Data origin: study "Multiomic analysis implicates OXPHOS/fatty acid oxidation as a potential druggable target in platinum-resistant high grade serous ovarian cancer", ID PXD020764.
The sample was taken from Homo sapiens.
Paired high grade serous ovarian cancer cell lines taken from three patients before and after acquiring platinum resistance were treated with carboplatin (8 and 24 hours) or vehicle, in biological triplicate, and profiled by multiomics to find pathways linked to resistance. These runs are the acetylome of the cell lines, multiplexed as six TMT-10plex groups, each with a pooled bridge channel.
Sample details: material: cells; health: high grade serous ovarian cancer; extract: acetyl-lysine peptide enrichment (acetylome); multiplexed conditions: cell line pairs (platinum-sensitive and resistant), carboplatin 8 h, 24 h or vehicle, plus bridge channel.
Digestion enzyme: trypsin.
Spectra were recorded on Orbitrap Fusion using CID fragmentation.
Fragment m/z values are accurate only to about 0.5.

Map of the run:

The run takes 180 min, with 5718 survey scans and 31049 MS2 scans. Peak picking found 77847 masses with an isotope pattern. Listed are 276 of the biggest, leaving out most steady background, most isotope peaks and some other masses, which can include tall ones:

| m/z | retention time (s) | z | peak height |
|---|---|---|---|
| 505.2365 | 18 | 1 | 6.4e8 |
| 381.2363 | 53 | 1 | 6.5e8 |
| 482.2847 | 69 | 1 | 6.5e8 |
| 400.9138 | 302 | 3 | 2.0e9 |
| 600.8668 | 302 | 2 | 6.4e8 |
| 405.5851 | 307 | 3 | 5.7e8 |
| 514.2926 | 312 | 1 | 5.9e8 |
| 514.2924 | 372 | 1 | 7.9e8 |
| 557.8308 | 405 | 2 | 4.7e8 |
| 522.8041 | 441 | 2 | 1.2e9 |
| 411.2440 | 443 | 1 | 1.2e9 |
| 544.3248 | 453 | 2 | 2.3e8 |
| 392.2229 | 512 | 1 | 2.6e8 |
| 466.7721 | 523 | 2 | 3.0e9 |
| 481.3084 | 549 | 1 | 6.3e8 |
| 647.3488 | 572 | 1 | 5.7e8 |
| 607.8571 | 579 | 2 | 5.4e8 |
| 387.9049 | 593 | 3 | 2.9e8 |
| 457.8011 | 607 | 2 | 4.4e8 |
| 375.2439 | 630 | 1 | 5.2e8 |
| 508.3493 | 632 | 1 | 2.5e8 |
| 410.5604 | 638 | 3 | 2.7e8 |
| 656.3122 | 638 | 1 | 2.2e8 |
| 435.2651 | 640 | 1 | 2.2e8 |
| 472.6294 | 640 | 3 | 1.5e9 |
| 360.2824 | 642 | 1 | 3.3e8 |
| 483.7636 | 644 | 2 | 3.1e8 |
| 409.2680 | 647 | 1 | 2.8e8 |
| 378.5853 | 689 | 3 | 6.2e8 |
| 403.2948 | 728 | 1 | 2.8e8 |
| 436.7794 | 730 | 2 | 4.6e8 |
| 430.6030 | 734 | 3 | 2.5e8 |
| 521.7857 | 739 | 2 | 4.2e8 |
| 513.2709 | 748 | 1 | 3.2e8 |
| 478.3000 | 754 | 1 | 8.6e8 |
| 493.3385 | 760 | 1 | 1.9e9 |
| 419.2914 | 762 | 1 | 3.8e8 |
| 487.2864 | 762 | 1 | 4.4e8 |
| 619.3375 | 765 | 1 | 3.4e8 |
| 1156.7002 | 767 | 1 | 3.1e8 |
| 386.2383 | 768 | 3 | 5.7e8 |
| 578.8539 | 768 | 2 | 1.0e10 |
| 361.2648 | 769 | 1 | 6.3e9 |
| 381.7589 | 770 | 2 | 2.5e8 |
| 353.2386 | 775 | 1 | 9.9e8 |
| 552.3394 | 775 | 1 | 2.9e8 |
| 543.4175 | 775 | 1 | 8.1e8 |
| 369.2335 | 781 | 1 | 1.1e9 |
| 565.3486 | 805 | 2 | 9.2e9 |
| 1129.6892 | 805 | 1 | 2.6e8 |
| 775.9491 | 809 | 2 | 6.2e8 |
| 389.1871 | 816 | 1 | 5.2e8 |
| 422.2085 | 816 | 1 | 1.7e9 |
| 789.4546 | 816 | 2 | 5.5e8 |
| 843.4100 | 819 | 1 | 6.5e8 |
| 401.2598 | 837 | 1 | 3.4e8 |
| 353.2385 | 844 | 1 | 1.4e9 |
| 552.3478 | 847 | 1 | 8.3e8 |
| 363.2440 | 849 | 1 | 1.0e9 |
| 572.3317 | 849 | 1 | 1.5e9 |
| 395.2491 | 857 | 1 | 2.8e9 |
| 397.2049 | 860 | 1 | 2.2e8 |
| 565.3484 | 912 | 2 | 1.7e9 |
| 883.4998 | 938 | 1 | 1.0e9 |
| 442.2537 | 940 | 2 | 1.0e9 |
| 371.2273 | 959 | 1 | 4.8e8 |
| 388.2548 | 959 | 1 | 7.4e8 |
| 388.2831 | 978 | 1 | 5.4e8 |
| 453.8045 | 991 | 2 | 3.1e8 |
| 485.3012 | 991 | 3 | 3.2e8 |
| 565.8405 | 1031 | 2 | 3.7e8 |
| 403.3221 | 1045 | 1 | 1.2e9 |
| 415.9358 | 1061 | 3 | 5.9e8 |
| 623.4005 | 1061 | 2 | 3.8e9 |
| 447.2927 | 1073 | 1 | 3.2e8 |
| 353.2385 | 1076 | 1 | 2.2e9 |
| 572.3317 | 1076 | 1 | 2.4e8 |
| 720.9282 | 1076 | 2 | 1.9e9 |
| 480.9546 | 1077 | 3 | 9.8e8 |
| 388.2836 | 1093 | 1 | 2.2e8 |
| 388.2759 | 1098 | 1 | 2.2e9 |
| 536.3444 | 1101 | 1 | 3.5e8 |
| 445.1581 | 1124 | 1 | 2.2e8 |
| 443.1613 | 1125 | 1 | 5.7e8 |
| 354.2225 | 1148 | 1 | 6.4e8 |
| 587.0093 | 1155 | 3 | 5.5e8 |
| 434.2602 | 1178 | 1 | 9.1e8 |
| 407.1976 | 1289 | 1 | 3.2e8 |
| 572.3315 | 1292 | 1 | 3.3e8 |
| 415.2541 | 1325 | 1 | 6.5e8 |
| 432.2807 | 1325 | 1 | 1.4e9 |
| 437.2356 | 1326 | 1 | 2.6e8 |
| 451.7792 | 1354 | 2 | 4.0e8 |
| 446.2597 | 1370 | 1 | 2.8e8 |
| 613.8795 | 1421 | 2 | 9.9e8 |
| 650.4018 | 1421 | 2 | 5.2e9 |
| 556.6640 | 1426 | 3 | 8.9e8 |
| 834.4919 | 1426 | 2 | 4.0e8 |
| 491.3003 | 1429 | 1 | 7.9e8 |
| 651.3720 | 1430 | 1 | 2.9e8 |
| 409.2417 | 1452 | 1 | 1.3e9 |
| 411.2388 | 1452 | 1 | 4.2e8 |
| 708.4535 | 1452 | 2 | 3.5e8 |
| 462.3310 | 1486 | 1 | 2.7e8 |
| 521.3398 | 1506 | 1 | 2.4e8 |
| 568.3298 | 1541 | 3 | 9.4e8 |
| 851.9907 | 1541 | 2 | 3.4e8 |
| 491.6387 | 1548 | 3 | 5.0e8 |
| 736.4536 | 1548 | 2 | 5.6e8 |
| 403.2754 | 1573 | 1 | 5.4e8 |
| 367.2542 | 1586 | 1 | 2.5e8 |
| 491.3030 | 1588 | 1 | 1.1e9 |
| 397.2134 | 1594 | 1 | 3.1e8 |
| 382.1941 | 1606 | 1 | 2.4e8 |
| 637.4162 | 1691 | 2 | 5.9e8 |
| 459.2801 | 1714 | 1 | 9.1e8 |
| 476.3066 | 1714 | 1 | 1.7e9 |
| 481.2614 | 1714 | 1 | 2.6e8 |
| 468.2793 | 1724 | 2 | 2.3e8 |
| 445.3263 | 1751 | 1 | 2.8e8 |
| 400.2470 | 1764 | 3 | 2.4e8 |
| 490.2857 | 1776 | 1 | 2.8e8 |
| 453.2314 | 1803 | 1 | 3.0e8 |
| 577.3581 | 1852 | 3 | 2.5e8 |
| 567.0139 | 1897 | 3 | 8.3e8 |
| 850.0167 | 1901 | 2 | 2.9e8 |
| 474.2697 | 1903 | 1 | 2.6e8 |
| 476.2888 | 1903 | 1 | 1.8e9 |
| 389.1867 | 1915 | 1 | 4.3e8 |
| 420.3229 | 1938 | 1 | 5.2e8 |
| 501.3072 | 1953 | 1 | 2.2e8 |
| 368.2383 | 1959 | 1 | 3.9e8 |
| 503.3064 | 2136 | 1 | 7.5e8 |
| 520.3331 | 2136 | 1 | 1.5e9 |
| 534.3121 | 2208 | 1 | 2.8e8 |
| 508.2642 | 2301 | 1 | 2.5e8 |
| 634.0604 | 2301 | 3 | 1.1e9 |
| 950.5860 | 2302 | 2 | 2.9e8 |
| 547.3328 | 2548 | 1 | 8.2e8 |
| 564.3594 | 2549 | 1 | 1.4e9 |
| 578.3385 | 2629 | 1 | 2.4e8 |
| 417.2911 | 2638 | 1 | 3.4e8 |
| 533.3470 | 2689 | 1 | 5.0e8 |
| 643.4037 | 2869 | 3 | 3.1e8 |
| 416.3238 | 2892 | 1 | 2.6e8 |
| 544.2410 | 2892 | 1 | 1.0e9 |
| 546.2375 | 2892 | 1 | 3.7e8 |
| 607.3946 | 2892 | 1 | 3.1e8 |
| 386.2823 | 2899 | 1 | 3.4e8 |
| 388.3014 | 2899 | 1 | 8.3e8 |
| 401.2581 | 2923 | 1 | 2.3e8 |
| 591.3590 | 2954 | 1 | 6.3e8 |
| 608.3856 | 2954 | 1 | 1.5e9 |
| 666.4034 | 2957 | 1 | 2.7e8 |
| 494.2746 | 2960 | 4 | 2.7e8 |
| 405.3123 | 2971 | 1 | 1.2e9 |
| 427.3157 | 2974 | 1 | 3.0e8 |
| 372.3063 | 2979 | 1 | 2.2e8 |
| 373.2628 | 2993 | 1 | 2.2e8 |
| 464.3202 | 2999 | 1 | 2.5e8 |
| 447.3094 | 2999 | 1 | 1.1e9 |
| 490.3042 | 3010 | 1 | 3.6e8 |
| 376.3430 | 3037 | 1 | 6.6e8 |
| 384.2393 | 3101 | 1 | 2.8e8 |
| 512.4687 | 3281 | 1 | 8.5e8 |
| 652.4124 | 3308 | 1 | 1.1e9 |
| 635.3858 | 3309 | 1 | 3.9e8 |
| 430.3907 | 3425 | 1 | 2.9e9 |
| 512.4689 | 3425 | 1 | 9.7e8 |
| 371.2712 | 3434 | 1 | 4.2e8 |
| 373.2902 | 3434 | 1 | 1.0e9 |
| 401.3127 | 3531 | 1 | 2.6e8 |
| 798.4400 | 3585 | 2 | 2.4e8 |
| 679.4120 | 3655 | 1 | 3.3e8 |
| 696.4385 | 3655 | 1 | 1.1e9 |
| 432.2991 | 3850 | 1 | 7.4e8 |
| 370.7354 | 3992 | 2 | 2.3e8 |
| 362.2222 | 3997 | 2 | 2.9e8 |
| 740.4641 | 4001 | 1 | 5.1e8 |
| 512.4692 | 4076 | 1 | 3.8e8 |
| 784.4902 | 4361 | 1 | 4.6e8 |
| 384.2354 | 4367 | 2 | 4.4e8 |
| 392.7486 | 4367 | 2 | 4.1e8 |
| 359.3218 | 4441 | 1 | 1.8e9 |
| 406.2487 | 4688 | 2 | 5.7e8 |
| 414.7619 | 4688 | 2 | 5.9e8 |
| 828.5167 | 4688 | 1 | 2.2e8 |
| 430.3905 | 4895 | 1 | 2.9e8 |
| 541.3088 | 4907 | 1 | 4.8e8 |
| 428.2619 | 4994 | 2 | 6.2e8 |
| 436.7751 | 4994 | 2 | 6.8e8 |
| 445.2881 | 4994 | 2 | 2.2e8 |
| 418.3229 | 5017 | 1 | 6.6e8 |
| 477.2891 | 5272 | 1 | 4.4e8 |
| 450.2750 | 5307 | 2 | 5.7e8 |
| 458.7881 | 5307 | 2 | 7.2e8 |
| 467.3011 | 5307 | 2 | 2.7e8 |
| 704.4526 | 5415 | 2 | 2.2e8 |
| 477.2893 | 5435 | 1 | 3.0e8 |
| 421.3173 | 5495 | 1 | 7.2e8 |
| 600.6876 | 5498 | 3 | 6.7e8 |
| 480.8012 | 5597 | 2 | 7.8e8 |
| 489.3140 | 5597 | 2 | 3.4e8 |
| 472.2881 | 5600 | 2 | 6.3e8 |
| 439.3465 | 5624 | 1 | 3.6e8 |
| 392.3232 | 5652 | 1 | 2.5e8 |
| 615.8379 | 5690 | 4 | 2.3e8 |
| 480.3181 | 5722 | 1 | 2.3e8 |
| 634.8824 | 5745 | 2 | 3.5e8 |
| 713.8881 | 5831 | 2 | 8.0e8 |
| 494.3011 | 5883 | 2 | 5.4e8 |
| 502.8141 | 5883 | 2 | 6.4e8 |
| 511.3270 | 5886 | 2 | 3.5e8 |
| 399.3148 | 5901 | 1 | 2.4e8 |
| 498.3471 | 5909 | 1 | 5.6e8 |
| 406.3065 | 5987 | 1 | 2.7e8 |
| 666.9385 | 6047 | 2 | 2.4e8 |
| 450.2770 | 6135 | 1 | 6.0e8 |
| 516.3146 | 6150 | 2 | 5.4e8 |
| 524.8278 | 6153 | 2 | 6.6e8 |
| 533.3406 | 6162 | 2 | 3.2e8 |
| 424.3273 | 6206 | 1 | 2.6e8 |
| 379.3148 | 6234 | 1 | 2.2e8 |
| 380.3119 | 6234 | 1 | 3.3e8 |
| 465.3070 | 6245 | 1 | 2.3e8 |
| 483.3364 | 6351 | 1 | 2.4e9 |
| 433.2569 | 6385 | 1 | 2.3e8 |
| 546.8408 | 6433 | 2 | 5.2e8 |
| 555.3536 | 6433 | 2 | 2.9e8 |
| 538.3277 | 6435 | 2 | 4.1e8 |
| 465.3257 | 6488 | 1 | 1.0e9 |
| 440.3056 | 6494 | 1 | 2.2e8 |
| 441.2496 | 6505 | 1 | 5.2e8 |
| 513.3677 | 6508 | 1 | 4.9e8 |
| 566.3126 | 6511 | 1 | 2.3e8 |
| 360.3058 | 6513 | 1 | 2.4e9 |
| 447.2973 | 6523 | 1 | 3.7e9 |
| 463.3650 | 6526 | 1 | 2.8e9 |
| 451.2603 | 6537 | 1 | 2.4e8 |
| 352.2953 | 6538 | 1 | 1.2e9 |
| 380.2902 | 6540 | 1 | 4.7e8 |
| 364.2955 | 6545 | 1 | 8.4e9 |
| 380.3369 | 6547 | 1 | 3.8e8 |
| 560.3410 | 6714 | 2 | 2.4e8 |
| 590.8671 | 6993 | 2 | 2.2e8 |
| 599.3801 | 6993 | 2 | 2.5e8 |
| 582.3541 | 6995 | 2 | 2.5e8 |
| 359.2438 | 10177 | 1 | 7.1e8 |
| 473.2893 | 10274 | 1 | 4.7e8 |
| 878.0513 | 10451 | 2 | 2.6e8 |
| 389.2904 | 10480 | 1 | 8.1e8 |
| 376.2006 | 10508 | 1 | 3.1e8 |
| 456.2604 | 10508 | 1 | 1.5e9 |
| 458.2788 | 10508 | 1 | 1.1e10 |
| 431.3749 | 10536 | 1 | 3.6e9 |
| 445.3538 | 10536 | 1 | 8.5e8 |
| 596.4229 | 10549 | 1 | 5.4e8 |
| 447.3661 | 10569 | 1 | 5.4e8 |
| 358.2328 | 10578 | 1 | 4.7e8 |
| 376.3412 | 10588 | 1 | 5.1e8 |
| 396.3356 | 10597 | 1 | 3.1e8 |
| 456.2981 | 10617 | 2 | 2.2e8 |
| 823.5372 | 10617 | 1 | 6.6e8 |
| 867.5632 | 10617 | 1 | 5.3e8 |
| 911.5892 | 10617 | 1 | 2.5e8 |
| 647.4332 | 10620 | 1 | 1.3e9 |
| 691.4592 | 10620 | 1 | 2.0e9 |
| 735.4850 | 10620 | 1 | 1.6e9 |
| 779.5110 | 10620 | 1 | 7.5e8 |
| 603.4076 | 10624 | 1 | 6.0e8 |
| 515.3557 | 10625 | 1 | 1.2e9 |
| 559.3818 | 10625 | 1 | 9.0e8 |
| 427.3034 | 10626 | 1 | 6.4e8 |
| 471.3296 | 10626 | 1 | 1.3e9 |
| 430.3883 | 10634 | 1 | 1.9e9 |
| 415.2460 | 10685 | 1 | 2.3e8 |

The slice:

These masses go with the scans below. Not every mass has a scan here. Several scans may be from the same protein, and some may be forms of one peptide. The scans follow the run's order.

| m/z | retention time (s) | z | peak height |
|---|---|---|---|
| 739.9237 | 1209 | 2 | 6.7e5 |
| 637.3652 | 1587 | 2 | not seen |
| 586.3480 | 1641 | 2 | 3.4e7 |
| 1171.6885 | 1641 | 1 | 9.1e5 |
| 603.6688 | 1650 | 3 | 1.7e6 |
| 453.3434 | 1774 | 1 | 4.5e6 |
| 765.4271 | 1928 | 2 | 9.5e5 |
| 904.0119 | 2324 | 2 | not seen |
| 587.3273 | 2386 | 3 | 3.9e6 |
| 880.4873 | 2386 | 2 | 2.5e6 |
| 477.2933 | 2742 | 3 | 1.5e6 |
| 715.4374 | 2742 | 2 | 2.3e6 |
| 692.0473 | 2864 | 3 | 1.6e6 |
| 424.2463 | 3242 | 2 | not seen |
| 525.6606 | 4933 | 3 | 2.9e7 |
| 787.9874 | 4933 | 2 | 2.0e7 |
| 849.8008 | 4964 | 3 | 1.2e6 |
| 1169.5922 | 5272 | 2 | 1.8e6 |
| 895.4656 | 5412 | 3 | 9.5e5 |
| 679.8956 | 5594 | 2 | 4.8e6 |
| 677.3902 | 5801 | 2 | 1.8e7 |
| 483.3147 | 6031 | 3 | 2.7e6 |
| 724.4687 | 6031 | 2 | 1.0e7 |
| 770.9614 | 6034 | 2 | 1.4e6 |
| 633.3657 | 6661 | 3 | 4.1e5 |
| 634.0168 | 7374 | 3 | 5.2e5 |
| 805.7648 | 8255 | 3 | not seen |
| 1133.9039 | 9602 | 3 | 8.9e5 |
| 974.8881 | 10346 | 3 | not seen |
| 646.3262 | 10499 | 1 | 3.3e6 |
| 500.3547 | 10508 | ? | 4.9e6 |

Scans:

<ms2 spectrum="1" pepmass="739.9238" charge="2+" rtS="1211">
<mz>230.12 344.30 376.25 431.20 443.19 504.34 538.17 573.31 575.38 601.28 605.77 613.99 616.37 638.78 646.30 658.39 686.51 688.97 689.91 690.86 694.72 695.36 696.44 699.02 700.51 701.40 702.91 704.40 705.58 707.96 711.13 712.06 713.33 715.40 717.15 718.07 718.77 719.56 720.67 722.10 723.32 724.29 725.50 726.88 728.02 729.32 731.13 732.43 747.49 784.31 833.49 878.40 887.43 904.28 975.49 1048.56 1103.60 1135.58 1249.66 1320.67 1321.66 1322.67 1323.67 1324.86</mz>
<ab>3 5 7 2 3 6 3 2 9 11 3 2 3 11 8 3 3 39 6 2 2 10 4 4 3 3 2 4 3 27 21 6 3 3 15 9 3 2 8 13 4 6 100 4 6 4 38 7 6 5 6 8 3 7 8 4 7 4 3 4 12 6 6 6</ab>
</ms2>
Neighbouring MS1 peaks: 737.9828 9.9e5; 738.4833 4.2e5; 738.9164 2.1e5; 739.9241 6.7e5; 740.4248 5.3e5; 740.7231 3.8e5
Peak assignments: parent-H2O++ at 731.13 | b3+ at 601.28 | y3+ at 575.38 | y4+ at 646.30 | y6+ at 878.40 | b7+ at 975.49 | y1+ at 376.25 | b4+ at 732.43 | b8+ at 1103.60 | y2+ at 504.34 | b5+ at 833.49 | y5+ at 747.49 | b1+ at 344.30 | y7+ at 1048.56 | y8+ at 1135.58 | a4+ at 704.40 | b4-NH3+ at 715.40 | b6-NH3+ at 887.43 | a3+ at 573.31 | b2+ at 431.20
Leading candidate: [TMT6plex]-NSK[Acetyl]MTAAQK[TMT6plex]
Confidence: 99%

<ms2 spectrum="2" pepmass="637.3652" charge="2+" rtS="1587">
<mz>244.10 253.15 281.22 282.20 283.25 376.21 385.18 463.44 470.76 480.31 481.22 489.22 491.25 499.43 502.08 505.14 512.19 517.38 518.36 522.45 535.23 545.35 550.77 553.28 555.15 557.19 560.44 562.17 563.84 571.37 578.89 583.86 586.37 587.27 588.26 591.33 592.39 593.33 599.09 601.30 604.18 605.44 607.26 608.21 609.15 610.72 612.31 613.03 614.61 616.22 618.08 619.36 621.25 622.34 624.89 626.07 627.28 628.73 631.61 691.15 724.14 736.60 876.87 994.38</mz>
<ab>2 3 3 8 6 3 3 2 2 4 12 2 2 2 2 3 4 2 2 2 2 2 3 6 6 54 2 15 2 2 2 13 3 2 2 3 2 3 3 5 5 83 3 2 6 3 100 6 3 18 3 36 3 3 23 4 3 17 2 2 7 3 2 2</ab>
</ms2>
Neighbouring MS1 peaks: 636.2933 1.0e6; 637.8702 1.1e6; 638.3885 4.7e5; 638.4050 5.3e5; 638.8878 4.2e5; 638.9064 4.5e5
Peak assignments: none made
Leading candidate: no confident match

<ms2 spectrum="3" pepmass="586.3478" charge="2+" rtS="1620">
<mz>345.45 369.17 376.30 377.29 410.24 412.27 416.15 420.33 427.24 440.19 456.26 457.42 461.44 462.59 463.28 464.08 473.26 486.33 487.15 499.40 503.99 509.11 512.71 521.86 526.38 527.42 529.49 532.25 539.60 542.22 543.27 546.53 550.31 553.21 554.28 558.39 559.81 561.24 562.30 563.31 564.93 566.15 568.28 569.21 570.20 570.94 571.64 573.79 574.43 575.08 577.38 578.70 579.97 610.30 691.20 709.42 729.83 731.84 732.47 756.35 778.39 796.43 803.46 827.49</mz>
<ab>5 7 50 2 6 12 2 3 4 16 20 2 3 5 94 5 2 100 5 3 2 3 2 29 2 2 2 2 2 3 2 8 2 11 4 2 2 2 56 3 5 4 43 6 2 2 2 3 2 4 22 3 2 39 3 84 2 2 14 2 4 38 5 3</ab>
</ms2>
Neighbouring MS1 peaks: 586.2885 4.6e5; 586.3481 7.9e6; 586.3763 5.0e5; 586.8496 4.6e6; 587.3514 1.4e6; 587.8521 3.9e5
Peak assignments: y7++ at 486.33 | y2+ at 463.28 | b7+ at 709.42 | y3+ at 562.30 | y1+ at 376.30 | b6+ at 610.30 | b8+ at 796.43 | y8++ at 521.86 | parent-H2O++ at 577.38 | b5+ at 440.19 | y4+ at 732.47 | a5+ at 412.27 | b4+ at 369.17 | y5+ at 803.46 | y2+ isotope at 464.08 | b8-H2O+ at 778.39 | y3+ isotope at 563.31 | y1+ isotope at 377.29
Leading candidate: [Acetyl]-SAPAAK[Acetyl]VSK[TMT6plex]
Confidence: 99%

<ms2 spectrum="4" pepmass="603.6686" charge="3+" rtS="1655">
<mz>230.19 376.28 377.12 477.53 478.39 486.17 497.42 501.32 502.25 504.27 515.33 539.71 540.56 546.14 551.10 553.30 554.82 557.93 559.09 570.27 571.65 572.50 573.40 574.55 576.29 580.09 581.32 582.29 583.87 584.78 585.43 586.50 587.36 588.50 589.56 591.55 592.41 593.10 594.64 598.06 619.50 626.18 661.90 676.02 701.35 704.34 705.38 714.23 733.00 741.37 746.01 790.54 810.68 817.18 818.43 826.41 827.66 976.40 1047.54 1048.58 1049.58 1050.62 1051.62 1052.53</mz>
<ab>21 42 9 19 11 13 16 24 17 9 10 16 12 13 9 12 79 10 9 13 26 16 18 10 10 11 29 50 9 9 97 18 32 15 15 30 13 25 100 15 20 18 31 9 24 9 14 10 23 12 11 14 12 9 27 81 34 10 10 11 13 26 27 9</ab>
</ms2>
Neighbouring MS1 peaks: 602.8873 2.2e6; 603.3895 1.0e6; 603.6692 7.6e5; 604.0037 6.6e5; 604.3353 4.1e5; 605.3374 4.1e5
Peak assignments: y8++ or b5++ at 554.82 | y5+ or b2+ at 701.35 | b8++ at 733.00 | b6++ at 619.50 | b4++ at 497.42 | b7++ at 676.02
Leading candidate: [TMT6plex]-NK[TMT6plex]YEDEINK[Acetyl]R
Confidence: 90%

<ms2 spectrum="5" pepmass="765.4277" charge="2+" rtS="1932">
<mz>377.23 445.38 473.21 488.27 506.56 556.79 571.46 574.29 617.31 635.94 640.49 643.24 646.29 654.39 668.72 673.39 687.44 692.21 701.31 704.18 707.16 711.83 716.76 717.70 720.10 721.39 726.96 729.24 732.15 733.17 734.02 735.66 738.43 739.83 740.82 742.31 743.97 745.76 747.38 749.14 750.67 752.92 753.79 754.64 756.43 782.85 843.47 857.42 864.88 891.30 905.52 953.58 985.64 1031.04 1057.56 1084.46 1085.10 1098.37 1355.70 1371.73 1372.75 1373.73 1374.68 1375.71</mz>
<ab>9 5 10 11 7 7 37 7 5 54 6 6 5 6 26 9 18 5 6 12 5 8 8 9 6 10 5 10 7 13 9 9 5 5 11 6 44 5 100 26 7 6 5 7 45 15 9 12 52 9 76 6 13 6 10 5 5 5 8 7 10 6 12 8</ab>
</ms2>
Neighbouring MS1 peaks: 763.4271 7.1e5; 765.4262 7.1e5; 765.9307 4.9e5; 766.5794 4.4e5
Peak assignments: parent-H2O++ at 756.43 | b5+ at 687.44 | b7+ at 985.64 | b6+ at 857.42 | y8+ at 1057.56 | b3+ at 473.21 | y5+ at 673.39 | y6+ at 843.47 | b10+ at 1355.70 | b4+ at 574.29
Leading candidate: [TMT6plex]-GGETIK[Acetyl]QLQER
Confidence: 90%

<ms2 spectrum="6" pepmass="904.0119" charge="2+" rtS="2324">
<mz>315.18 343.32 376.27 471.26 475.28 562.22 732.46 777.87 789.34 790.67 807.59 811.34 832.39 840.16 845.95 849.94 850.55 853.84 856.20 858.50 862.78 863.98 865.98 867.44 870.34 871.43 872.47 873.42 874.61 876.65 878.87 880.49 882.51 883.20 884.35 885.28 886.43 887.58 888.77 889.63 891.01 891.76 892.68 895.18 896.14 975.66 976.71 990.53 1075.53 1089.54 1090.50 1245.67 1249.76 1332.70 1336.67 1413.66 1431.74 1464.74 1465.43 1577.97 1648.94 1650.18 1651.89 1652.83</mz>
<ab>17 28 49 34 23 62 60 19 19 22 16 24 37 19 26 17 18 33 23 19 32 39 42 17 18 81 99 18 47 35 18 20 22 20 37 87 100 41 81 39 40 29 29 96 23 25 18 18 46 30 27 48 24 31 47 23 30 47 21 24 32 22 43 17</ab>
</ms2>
Peak assignments: parent-H2O++ at 895.18 | y3+ at 562.22 | y4+ at 732.46 | y1+ at 376.27 | b9+ at 1245.67 | y10+ at 1336.67 | y11+ at 1464.74 | b8+ at 1075.53 | b5+ at 832.39 | b2+ at 471.26 | b10+ at 1332.70 | y8+ at 1089.54 | b11+ at 1431.74 | b1+ at 343.32 | y7+ at 975.66 | y9+ at 1249.76 | b11-H2O+ at 1413.66 | y2+ at 475.28 | y7+ isotope at 976.71 | a1+ at 315.18
Leading candidate: [TMT6plex]-IQSC[Carbamidomethyl]NSGVK[Acetyl]SVK[TMT6plex]
Confidence: 99%

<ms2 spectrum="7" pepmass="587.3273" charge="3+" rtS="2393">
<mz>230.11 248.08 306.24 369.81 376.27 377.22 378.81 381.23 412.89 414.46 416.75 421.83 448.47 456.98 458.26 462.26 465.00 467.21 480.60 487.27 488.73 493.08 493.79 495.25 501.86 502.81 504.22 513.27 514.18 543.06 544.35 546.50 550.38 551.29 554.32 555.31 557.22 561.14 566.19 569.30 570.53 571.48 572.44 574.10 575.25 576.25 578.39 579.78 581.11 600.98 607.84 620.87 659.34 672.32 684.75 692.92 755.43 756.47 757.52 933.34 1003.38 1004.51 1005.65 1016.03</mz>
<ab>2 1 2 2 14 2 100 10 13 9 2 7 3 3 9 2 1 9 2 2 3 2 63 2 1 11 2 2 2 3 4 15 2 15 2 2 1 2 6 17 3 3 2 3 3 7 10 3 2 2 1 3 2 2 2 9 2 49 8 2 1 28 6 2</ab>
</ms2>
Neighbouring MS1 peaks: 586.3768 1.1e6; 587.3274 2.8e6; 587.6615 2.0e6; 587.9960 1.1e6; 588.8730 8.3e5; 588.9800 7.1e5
Peak assignments: y4++ at 378.81 | b7-H2O++ at 493.79 | y4+ at 756.47 | b7+ at 1004.51 | b8++ at 551.29 | y2+ at 546.50 | y1+ at 376.27 | b7++ at 502.81 | b10++ at 692.92 | y5++ at 414.46 | b6-H2O++ at 458.26 | b6++ at 467.21 | y4+ isotope at 757.52 | b7+ isotope at 1005.65 | b4+ at 672.32 | b6+ at 933.34 | y1+ isotope at 377.22
Leading candidate: [TMT6plex]-TDPEC[Carbamidomethyl]TAPIK[Acetyl]K[TMT6plex]
Confidence: 99%

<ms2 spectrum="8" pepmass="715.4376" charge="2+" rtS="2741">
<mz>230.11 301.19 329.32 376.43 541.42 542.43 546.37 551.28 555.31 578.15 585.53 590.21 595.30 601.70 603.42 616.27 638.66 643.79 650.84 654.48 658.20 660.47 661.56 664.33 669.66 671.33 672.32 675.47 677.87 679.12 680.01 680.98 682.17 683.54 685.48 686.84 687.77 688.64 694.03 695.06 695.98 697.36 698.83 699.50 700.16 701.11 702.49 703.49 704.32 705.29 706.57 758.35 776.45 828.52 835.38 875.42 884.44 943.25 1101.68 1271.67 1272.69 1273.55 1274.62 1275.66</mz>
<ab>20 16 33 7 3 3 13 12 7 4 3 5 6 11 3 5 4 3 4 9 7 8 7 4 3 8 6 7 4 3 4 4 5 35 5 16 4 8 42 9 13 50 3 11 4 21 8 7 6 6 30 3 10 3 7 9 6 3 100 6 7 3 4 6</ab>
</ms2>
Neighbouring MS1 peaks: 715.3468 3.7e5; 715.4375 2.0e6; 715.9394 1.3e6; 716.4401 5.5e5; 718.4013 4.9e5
Peak assignments: y7+ at 1101.68 | b1+ at 329.32 | parent-H2O++ at 706.57 | a1+ at 301.19 | y2+ at 546.37 | y7++ at 551.28 | y4+ at 776.45 | b4+ at 654.48 | y5+ at 875.42 | b3+ at 555.31 | y1+ at 376.43 | y3+ at 675.47 | b6+ at 884.44 | y4-H2O+ at 758.35
Leading candidate: [TMT6plex]-VPEVTEK[Acetyl]K[TMT6plex]
Confidence: 99%

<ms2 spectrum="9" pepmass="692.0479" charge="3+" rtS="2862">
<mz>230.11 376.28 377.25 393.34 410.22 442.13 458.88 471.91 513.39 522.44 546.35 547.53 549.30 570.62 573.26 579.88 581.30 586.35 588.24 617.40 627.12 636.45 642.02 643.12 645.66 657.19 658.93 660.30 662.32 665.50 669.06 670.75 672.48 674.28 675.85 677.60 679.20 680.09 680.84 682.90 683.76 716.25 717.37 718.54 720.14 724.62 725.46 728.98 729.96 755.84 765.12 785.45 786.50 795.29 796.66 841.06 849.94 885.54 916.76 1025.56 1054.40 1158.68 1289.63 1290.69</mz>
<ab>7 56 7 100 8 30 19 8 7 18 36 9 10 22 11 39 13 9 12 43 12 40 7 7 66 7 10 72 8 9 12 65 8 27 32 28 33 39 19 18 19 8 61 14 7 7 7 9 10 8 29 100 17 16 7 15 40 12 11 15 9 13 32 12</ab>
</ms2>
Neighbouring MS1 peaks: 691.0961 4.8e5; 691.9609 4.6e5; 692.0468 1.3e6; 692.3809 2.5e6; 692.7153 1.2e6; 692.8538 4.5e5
Peak assignments: y5++ at 393.34 | y5+ at 785.45 | b11++ at 645.66 | b5+ at 717.37 | y1+ at 376.28 | y3+ at 617.40 | b11-H2O++ at 636.45 | b15++ at 849.94 | b10++ at 579.88 | y2+ at 546.35 | y11++ at 679.20 | b11+ at 1289.63 | b14++ at 765.12 | y6++ at 458.88 | b9++ at 522.44 | y5+ isotope at 786.50 | b15-H2O++ at 841.06 | b9-H2O+ at 1025.56 | b5+ isotope at 718.54 | b10+ at 1158.68 | b7+ at 885.54 | b11+ isotope at 1290.69 | y9-H2O++ at 586.35 | y2+ isotope at 547.53 | b8++ at 471.91 | b14-H2O++ at 755.84 | y1+ isotope at 377.25 | b9-H2O++ at 513.39
Leading candidate: [TMT6plex]-EVSTAPAGTDMPAAK[Acetyl]K[TMT6plex]
Confidence: 99%

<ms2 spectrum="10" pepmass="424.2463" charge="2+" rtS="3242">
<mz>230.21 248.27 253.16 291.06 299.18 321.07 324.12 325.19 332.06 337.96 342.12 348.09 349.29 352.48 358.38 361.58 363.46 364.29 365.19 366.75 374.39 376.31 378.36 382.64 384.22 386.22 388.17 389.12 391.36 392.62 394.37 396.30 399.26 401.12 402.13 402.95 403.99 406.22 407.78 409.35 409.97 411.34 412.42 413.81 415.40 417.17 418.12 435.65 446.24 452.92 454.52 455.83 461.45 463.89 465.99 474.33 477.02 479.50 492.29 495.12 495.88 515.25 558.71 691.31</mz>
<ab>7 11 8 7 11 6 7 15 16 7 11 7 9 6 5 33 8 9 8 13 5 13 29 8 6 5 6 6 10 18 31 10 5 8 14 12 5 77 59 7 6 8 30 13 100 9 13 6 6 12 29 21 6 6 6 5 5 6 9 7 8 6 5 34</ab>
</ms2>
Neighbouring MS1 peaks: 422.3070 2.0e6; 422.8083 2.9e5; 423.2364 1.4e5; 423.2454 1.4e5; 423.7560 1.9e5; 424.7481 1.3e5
Peak assignments: none made
Leading candidate: unidentified

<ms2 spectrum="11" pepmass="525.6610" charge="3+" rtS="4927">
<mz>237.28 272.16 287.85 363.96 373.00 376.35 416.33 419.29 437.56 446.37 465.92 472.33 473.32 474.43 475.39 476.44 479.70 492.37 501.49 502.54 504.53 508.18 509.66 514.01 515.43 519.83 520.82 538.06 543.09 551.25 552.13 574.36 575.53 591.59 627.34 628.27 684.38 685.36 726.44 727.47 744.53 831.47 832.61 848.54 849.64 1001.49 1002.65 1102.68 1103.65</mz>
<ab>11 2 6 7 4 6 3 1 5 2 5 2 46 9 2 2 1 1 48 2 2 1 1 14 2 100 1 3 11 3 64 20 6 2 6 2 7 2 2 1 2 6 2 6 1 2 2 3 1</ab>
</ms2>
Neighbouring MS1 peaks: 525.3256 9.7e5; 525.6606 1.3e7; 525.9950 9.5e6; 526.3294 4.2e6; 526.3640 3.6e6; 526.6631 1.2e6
Peak assignments: parent-H2O+++ at 519.83 | b8++ at 552.13 | b7++ at 501.49 | y2+ at 473.32 | y3+ at 574.36 | y2++ at 237.28 | b8-H2O++ at 543.09 | y2+ isotope at 474.43 | b5+ at 684.38 | y3++ at 287.85 | y1+ at 376.35 | y3+ isotope at 575.53 | b6+ at 831.47 | b4+ at 627.34 | y6-H2O++ at 465.92 | b8+ at 1102.68 | b6++ at 416.33 | b6+ isotope at 832.61 | y4-H2O+ at 726.44 | b5+ isotope at 685.36 | y5++ at 446.37 | b4+ isotope at 628.27 | b8+ isotope at 1103.65 | y4-H2O+ isotope at 727.47
Leading candidate: [TMT6plex]-NIGLGFK[Acetyl]TPK[TMT6plex]
Confidence: 99%

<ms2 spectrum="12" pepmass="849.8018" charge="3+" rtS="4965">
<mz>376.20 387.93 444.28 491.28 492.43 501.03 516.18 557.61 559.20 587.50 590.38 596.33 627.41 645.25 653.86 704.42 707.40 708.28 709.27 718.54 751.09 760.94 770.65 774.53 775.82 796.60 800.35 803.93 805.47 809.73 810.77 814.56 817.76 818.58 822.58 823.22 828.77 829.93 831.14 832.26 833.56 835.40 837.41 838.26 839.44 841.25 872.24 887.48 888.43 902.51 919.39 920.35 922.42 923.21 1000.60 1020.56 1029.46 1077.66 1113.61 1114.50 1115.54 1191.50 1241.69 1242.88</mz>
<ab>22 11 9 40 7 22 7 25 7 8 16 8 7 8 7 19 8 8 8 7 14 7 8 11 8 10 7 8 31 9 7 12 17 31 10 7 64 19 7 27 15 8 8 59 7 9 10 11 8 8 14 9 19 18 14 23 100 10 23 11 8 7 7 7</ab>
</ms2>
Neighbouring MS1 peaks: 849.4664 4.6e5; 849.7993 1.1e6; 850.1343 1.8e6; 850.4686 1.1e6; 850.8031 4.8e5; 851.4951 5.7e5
Peak assignments: b17++ at 1029.46 | y2+ at 491.28 | y5+ at 805.47 | b8++ at 557.61 | b8+ at 1113.61 | b7++ at 501.03 | y1+ at 376.20 | b15++ at 922.42 | y4+ at 704.42 | y3+ at 590.38 | b7+ at 1000.60 | y6+ at 919.39 | b12++ at 751.09 | b6+ or y14++ at 887.48 | b5++ at 387.93 | y12++ or b5+ at 774.53 | b8+ isotope at 1114.50 | b14++ at 872.24 | b18-H2O++ at 1077.66 | b6++ at 444.28 | y6+ isotope at 920.35 | y6-NH3+ at 902.51 | b11++ at 707.40 | y9++ at 596.33 | y10++ at 653.86 | b9+ at 1241.69 | b9+ isotope at 1242.88 | y2+ isotope at 492.43 | y9+ at 1191.50 | b4+ at 627.41
Leading candidate: [TMT6plex]-AGVK[Acetyl]M[Oxidation]ILIQDGSQNTNVDK[TMT6plex]
Confidence: 99%

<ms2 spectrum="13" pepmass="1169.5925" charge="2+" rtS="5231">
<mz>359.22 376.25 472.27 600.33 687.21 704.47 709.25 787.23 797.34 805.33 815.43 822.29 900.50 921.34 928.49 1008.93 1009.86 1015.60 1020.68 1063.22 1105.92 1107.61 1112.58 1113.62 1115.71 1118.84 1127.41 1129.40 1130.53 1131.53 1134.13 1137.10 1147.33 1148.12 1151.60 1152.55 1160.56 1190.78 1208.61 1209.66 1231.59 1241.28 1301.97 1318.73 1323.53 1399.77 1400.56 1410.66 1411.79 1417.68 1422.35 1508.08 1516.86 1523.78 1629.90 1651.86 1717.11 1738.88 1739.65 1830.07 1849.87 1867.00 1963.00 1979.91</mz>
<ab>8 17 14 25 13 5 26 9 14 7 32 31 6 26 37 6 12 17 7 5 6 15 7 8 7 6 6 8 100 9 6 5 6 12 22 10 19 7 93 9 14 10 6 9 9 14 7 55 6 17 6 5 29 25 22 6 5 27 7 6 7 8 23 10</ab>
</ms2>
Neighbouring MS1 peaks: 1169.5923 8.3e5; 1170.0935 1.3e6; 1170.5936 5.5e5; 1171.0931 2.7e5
Peak assignments: b8+ at 1130.53 | y11+ at 1208.61 | y13+ at 1410.66 | b6+ at 928.49 | b5+ at 815.43 | y7+ at 822.29 | b12+ at 1516.86 | y16+ at 1738.88 | y6+ at 709.25 | y8+ at 921.34 | y14+ at 1523.78 | b3+ at 600.33 | b16+ at 1963.00 | b13+ at 1629.90 | parent-H2O++ at 1160.56 | b11+ at 1417.68 | y3+ at 376.25 | b7+ at 1015.60 | y10+ at 1107.61 | b11-H2O+ at 1399.77 | b9+ at 1231.59 | b2+ at 472.27 | b5-H2O+ at 797.34 | y18+ at 1979.91 | y11+ isotope at 1209.66 | b10+ at 1318.73 | y12+ at 1323.53 | b8+ isotope at 1131.53 | b8-NH3+ at 1113.62 | y17+ at 1867.00 | b1+ at 359.22 | y17-NH3+ at 1849.87 | y7-NH3+ at 805.33 | y9+ at 1020.68 | b8-H2O+ at 1112.58 | a6+ at 900.50 | y13+ isotope at 1411.79 | y15+ at 1651.86 | b15-H2O+ at 1830.07
Leading candidate: [TMT6plex]-ELQSQISDTSVVLSMDNSR
Confidence: 99%

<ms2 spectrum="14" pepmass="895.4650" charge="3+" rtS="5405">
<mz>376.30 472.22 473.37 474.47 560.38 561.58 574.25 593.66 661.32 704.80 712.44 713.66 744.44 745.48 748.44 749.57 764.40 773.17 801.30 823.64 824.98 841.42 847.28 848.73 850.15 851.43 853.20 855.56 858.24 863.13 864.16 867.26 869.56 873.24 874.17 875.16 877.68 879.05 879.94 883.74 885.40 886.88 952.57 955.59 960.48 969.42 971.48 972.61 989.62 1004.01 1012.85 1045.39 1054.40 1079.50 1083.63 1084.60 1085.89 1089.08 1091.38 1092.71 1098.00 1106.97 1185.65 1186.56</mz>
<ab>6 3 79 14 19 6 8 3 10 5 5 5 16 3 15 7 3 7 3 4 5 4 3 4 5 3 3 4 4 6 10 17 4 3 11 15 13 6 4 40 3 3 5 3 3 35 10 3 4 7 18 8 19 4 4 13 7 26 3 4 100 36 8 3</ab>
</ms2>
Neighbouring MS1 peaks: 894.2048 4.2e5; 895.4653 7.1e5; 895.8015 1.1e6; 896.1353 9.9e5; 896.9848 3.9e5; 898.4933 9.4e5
Peak assignments: b19-H2O++ or b19-NH3++ at 1098.00 | y2+ at 473.37 | b19++ at 1106.97 | b16++ at 969.42 | y3+ at 560.38 | b18-H2O++ or b18-NH3++ at 1054.40 | b17++ at 1012.85 | b14++ at 867.26 | b4+ at 744.44 | y5+ at 748.44 | y2+ isotope at 474.47 | b8+ at 1084.60 | y4+ at 661.32 | b7+ at 971.48 | b9+ at 1185.65 | b3+ at 574.25 | y5+ isotope at 749.57 | y1+ at 376.30 | y7+ at 952.57 | b6-NH3+ at 841.42 | b4+ isotope at 745.48 | b7+ isotope at 972.61 | b9+ isotope at 1186.56
Leading candidate: [TMT6plex]-C[Carbamidomethyl]AIK[Acetyl]GGLLTSEEDSGFSTSPK[TMT6plex]
Confidence: 99%

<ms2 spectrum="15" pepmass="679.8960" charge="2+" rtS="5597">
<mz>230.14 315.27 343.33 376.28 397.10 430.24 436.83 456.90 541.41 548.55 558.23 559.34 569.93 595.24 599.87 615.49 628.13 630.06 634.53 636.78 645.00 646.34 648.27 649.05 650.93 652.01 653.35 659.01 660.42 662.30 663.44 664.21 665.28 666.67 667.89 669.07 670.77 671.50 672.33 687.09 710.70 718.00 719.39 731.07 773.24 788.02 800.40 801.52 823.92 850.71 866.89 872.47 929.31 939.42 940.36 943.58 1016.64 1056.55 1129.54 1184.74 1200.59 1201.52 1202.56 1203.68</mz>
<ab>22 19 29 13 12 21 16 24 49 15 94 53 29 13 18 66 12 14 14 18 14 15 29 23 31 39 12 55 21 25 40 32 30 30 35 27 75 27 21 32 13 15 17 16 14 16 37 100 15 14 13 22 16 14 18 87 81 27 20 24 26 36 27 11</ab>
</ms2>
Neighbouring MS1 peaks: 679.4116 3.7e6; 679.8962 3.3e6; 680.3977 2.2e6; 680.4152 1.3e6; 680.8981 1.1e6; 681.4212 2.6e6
Peak assignments: b5+ at 801.52 | y5+ at 558.23 | b7+ at 943.58 | y9+ at 1016.64 | parent-H2O++ at 670.77 | b3-H2O+ at 541.41 | y7+ at 800.40 | y6+ at 687.09 | b1+ at 343.33 | b8+ at 1056.55 | b9+ at 1184.74 | b6+ at 872.47 | b2+ at 430.24 | a1+ at 315.27 | y8+ at 929.31
Leading candidate: [TMT6plex]-LSELEAALQR
Confidence: 99%

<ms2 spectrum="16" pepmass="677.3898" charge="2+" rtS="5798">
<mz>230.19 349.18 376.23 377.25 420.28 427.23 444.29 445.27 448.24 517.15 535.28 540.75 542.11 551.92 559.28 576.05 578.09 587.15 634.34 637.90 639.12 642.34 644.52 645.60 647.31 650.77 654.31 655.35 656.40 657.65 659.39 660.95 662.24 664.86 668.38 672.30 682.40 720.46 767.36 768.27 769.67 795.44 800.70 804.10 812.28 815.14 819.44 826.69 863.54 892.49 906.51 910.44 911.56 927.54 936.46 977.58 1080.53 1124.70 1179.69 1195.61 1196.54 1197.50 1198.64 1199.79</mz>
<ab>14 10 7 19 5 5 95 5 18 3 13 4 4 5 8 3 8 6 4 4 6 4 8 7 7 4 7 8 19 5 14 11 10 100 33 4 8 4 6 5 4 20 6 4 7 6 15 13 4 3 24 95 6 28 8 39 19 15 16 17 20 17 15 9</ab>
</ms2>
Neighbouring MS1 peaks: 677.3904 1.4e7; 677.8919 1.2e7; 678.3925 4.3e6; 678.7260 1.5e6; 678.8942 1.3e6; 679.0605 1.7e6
Peak assignments: y3+ at 444.29 | b6+ at 910.44 | y8+ at 977.58 | parent-H2O++ at 668.38 | y7+ at 906.51 | b5+ at 795.44 | b7+ at 1080.53 | b1+ at 377.25 | b2+ at 448.24 | b8+ at 1179.69 | y6+ at 819.44 | b3+ at 535.28 | a1+ at 349.18 | b4+ at 682.40 | y4+ at 559.28 | y5-NH3+ at 655.35 | b6+ isotope at 911.56 | y3+ isotope at 445.27 | y3-NH3+ at 427.23 | a2+ at 420.28 | y5+ at 672.30 | b6-H2O+ at 892.49
Leading candidate: [TMT6plex]-FASFIDK[Acetyl]VR
Confidence: 99%

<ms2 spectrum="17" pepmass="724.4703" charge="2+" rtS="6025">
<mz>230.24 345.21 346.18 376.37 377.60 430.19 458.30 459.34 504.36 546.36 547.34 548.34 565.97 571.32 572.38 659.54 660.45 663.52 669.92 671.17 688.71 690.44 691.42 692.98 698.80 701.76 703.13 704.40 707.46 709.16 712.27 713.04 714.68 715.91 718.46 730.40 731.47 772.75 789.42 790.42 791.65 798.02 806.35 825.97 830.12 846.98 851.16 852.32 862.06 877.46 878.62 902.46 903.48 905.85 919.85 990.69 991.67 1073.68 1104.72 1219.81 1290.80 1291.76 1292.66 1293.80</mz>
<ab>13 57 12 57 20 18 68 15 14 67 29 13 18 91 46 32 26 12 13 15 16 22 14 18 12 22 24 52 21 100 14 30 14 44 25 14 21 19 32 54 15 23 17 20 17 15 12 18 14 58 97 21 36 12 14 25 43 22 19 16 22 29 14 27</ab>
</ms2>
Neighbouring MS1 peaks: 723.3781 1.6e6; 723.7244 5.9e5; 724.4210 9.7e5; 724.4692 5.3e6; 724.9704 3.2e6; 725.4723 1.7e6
Peak assignments: b3+ at 571.32 | b2+ at 458.30 | y2+ at 546.36 | y5+ at 877.46 | y1+ at 376.37 | b1+ at 345.21 | b3+ isotope at 572.38 | parent-H2O++ at 715.91 | y3+ at 659.54 | b5+ at 789.42 | y2+ isotope at 547.34 | y6+ at 990.69 | b4+ at 718.46 | a4+ at 690.44 | b6+ at 902.46 | b2+ isotope at 459.34 | y4+ at 730.40
Leading candidate: [TMT6plex]-DIIFAIK[Acetyl]K[TMT6plex]
Confidence: 99%

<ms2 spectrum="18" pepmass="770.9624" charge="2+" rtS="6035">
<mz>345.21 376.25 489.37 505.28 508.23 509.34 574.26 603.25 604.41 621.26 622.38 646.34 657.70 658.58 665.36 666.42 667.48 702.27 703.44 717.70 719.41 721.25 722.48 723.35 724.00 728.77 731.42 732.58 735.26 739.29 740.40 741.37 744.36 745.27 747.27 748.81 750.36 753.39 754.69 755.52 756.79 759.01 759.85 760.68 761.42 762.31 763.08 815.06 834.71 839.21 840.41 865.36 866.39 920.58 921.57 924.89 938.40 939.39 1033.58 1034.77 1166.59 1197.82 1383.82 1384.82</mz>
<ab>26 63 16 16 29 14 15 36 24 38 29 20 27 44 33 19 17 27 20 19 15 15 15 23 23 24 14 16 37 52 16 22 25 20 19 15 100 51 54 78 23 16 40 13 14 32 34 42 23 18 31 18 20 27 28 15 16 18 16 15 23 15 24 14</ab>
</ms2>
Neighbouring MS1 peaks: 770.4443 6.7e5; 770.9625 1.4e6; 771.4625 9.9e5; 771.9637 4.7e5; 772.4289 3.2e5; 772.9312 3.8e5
Peak assignments: b4-H2O+ at 750.36 | y1+ at 376.25 | b3+ at 621.26 | y3+ or b3-H2O+ at 603.25 | parent-H2O++ at 762.31 | b2+ at 508.23 | y6+ at 920.58 | b1+ at 345.21 | y2+ at 489.37 | y7+ at 1033.58 | b6+ at 938.40
Leading candidate: [TMT6plex]-DYLFAVNIK[TMT6plex]
Confidence: 99%

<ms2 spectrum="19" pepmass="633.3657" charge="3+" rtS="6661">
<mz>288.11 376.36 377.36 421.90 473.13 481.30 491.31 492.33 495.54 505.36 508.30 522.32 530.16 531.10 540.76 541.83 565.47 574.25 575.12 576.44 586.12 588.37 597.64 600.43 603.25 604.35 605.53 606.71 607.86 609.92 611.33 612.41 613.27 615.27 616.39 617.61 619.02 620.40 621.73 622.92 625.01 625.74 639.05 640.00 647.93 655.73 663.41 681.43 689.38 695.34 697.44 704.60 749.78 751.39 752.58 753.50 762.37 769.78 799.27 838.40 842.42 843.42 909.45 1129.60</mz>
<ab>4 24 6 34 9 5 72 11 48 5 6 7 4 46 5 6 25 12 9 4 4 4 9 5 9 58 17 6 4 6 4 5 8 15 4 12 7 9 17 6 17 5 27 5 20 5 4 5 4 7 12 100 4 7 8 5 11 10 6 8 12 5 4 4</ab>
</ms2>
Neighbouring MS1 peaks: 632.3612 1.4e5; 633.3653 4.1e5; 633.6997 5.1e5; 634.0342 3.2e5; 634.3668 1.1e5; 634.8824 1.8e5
Peak assignments: b10++ at 704.60 | y2+ at 491.31 | y3+ at 604.35 | b6++ at 495.54 | b7++ at 531.10 | b5++ at 421.90 | b9-H2O++ at 639.05 | b8-H2O++ at 565.47 | y1+ at 376.36 | b9++ at 647.93 | y3+ isotope at 605.53 | b5+ at 842.42 | b8++ at 574.25 | b11++ at 762.37 | y2+ isotope at 492.33 | y5+ at 838.40 | y4+ at 751.39 | y1+ isotope at 377.36 | b5+ isotope at 843.42 | b8-H2O+ at 1129.60 | y6+ at 909.45
Leading candidate: [TMT6plex]-TLNNK[Acetyl]FASFIDK[TMT6plex]
Confidence: 99%

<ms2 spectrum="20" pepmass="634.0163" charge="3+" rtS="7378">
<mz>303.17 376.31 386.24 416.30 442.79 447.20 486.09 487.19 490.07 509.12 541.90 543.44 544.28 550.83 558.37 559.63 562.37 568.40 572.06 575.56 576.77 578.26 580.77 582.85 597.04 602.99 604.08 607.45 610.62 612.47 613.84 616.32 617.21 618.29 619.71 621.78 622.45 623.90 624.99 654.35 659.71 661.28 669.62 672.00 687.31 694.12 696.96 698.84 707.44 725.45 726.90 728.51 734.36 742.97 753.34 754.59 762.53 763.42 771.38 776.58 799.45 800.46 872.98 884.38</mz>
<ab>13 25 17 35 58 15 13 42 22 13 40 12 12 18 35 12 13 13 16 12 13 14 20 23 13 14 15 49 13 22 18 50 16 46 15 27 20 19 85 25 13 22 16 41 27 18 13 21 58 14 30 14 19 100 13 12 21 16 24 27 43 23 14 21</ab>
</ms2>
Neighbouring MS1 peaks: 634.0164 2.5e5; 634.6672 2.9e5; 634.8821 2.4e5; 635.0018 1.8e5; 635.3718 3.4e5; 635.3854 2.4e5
Peak assignments: y13++ or b12++ at 742.97 | b11++ at 707.44 | b6++ at 442.79 | b9++ at 607.45 | b13++ at 799.45 | y4+ at 487.19 | b10++ at 672.00 | b8-H2O++ at 541.90 | y3+ at 416.30 | y5+ at 558.37 | y6+ at 687.31 | b5+ at 771.38 | b8++ at 550.83 | b5++ at 386.24 | y2+ at 303.17
Leading candidate: [TMT6plex]-DANAK[Acetyl]LSELEAALQR
Confidence: 99%

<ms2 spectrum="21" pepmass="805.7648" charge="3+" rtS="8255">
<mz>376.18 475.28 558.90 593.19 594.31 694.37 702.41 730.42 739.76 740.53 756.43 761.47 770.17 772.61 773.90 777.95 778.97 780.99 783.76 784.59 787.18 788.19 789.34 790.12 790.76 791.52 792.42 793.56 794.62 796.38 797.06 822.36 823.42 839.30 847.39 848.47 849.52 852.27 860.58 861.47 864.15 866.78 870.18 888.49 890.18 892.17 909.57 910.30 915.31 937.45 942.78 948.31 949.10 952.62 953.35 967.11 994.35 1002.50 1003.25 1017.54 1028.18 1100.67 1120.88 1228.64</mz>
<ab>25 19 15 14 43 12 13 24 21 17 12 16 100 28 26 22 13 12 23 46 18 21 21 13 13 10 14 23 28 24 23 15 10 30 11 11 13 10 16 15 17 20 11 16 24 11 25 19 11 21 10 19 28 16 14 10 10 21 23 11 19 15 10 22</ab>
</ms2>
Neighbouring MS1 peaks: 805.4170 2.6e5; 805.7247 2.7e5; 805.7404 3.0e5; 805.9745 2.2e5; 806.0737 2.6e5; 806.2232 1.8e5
Peak assignments: b9++ at 594.31 | y10+ at 1228.64 | y8+ at 937.45 | b16++ at 1028.18 | b6+ at 888.49 | y7+ at 822.36 | y9+ at 1100.67 | b4+ at 702.41 | y5+ at 694.37 | b7+ at 1017.54 | y7+ isotope at 823.42
Leading candidate: [TMT6plex]-VFLLGEEVAQYDGAYK[Acetyl]VSR
Confidence: 90%

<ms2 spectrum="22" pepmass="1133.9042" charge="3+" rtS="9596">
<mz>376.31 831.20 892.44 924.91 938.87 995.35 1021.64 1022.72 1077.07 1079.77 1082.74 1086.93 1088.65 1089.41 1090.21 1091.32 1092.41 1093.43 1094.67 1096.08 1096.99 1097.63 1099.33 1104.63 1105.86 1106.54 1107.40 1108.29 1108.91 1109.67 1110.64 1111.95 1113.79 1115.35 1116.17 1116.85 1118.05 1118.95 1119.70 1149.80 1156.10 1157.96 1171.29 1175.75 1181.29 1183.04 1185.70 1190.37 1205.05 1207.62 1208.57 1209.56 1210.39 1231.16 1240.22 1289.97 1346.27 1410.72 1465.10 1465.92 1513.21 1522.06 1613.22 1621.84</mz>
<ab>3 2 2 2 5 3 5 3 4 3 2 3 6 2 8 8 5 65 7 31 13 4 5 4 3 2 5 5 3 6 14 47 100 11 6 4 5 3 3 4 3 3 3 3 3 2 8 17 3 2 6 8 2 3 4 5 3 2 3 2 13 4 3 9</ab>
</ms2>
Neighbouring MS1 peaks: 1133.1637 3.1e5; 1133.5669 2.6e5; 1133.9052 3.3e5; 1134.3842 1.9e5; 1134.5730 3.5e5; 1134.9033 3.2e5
Peak assignments: b16++ at 1096.08 | b18++ at 1190.37 | y26-NH3++ at 1513.21 | y11+ at 1208.57 | b6+ at 1021.64 | y10+ at 1107.40 | b6+ isotope at 1022.72 | y3+ at 376.31 | b5+ at 892.44 | y13+ at 1410.72
Leading candidate: [TMT6plex]-QLYEEEIRELQSQISDTSVVLSMDNSR via the M+1 peak
Confidence: 35%
Other candidates: [TMT6plex]-QLYEEEIRELQ[Deamidated]SQISDTSVVLSMDNSR 25%; [TMT6plex]-QLYEEEIRELQSQ[Deamidated]ISDTSVVLSMDNSR 20%; none of these 20%

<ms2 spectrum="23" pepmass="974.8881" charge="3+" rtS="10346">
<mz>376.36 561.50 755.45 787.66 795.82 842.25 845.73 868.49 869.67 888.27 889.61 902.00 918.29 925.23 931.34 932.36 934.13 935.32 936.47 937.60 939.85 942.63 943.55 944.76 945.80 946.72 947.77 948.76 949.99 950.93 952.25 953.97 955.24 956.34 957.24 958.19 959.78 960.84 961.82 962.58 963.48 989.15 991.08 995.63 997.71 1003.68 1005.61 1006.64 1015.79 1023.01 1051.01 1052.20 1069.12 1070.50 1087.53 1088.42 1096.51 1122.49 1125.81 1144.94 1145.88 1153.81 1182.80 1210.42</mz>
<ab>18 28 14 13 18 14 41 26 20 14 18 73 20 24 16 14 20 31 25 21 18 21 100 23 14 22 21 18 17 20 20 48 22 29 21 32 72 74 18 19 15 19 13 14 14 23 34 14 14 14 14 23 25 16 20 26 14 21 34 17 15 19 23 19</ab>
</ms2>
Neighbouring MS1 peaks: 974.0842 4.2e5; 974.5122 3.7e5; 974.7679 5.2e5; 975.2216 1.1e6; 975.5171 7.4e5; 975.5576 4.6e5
Peak assignments: b14++ at 902.00 | y15++ at 959.78 | b7+ at 1005.61 | y7+ at 935.32 | b6+ at 868.49 | y1+ at 376.36 | b18++ at 1144.94 | b7+ isotope at 1006.64 | b5+ at 755.45
Leading candidate: [TMT6plex]-DLLLAIHPPNYIVLWNADTGTK[TMT6plex]
Confidence: 90%

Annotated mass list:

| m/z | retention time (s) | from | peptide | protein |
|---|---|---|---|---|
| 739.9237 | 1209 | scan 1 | [TMT6plex]-NSK[Acetyl]MTAAQK[TMT6plex] | RNASEH2B |
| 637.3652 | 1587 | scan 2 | unknown | - |
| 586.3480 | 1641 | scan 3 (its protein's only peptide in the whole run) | [Acetyl]-SAPAAK[Acetyl]VSK[TMT6plex] | SET (rests on one peptide) |
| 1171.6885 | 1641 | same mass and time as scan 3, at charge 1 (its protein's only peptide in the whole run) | [Acetyl]-SAPAAK[Acetyl]VSK[TMT6plex] | SET (rests on one peptide) |
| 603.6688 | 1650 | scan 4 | [TMT6plex]-NK[TMT6plex]YEDEINK[Acetyl]R | KRT8 (or a close relative) |
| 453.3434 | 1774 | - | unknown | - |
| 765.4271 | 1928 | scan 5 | [TMT6plex]-GGETIK[Acetyl]QLQER | KHSRP (or a close relative) |
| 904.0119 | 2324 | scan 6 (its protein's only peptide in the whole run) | [TMT6plex]-IQSC[Carbamidomethyl]NSGVK[Acetyl]SVK[TMT6plex] | PHF3 (rests on one peptide) |
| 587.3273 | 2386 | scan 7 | [TMT6plex]-TDPEC[Carbamidomethyl]TAPIK[Acetyl]K[TMT6plex] | CMTR1 |
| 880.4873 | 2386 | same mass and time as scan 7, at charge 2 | [TMT6plex]-TDPEC[Carbamidomethyl]TAPIK[Acetyl]K[TMT6plex] | CMTR1 |
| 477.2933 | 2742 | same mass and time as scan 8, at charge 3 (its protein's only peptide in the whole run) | [TMT6plex]-VPEVTEK[Acetyl]K[TMT6plex] | CHLSN (rests on one peptide) |
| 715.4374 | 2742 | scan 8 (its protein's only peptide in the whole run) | [TMT6plex]-VPEVTEK[Acetyl]K[TMT6plex] | CHLSN (rests on one peptide) |
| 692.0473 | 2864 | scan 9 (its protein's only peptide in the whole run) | [TMT6plex]-EVSTAPAGTDMPAAK[Acetyl]K[TMT6plex] | EED (rests on one peptide) |
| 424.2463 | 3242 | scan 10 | unknown | - |
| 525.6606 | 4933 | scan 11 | [TMT6plex]-NIGLGFK[Acetyl]TPK[TMT6plex] | RPS11 |
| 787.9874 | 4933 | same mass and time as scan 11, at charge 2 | [TMT6plex]-NIGLGFK[Acetyl]TPK[TMT6plex] | RPS11 |
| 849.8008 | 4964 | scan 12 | [TMT6plex]-AGVK[Acetyl]M[Oxidation]ILIQDGSQNTNVDK[TMT6plex] | KHSRP |
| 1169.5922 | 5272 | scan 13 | [TMT6plex]-ELQSQISDTSVVLSMDNSR | KRT8 (or a close relative) |
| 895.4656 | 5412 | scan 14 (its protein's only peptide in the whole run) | [TMT6plex]-C[Carbamidomethyl]AIK[Acetyl]GGLLTSEEDSGFSTSPK[TMT6plex] | ZNF148 (rests on one peptide) |
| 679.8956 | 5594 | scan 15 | [TMT6plex]-LSELEAALQR | KRT8 (or a close relative) |
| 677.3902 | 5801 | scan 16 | [TMT6plex]-FASFIDK[Acetyl]VR | KRT8 (or a close relative) |
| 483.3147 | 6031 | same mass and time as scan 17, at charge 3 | [TMT6plex]-DIIFAIK[Acetyl]K[TMT6plex] | PDHB |
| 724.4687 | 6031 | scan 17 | [TMT6plex]-DIIFAIK[Acetyl]K[TMT6plex] | PDHB |
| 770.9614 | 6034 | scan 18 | [TMT6plex]-DYLFAVNIK[TMT6plex] | CMTR1 |
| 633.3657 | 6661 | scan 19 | [TMT6plex]-TLNNK[Acetyl]FASFIDK[TMT6plex] | KRT8 (or a close relative) |
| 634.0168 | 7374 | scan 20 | [TMT6plex]-DANAK[Acetyl]LSELEAALQR | KRT8 (or a close relative) |
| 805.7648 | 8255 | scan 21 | [TMT6plex]-VFLLGEEVAQYDGAYK[Acetyl]VSR | PDHB |
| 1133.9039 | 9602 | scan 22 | [TMT6plex]-QLYEEEIRELQSQISDTSVVLSMDNSR via the M+1 peak (modification uncertain) | KRT8 (or a close relative) |
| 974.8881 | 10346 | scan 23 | [TMT6plex]-DLLLAIHPPNYIVLWNADTGTK[TMT6plex] | WDR11 |
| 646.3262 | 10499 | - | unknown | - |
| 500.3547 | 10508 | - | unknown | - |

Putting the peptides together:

- Scans 4, 13, 15, 16, 19, 20 and 22: 7 peptides of Keratin, type II cytoskeletal 8 (KRT8, P05787). These scans cover residues 97-110, 177-186, 226-252 and 348-362 of its 483 residues. 4 of the peptides could also come from a close relative.
- Scans 5 and 12: 2 peptides of Far upstream element-binding protein 2 (KHSRP, Q92945). These scans cover residues 252-281 of its 711 residues. 1 of the peptides could also come from a close relative.
- Scans 7 and 18: 2 peptides of Cap-specific mRNA (nucleoside-2'-O-)-methyltransferase 1 (CMTR1, Q8N1G2). These scans cover residues 5-15 and 458-466 of its 835 residues.
- Scans 17 and 21: 2 peptides of Pyruvate dehydrogenase E1 component subunit beta, mitochondrial (PDHB, P11177). These scans cover residues 53-71 and 348-355 of its 359 residues.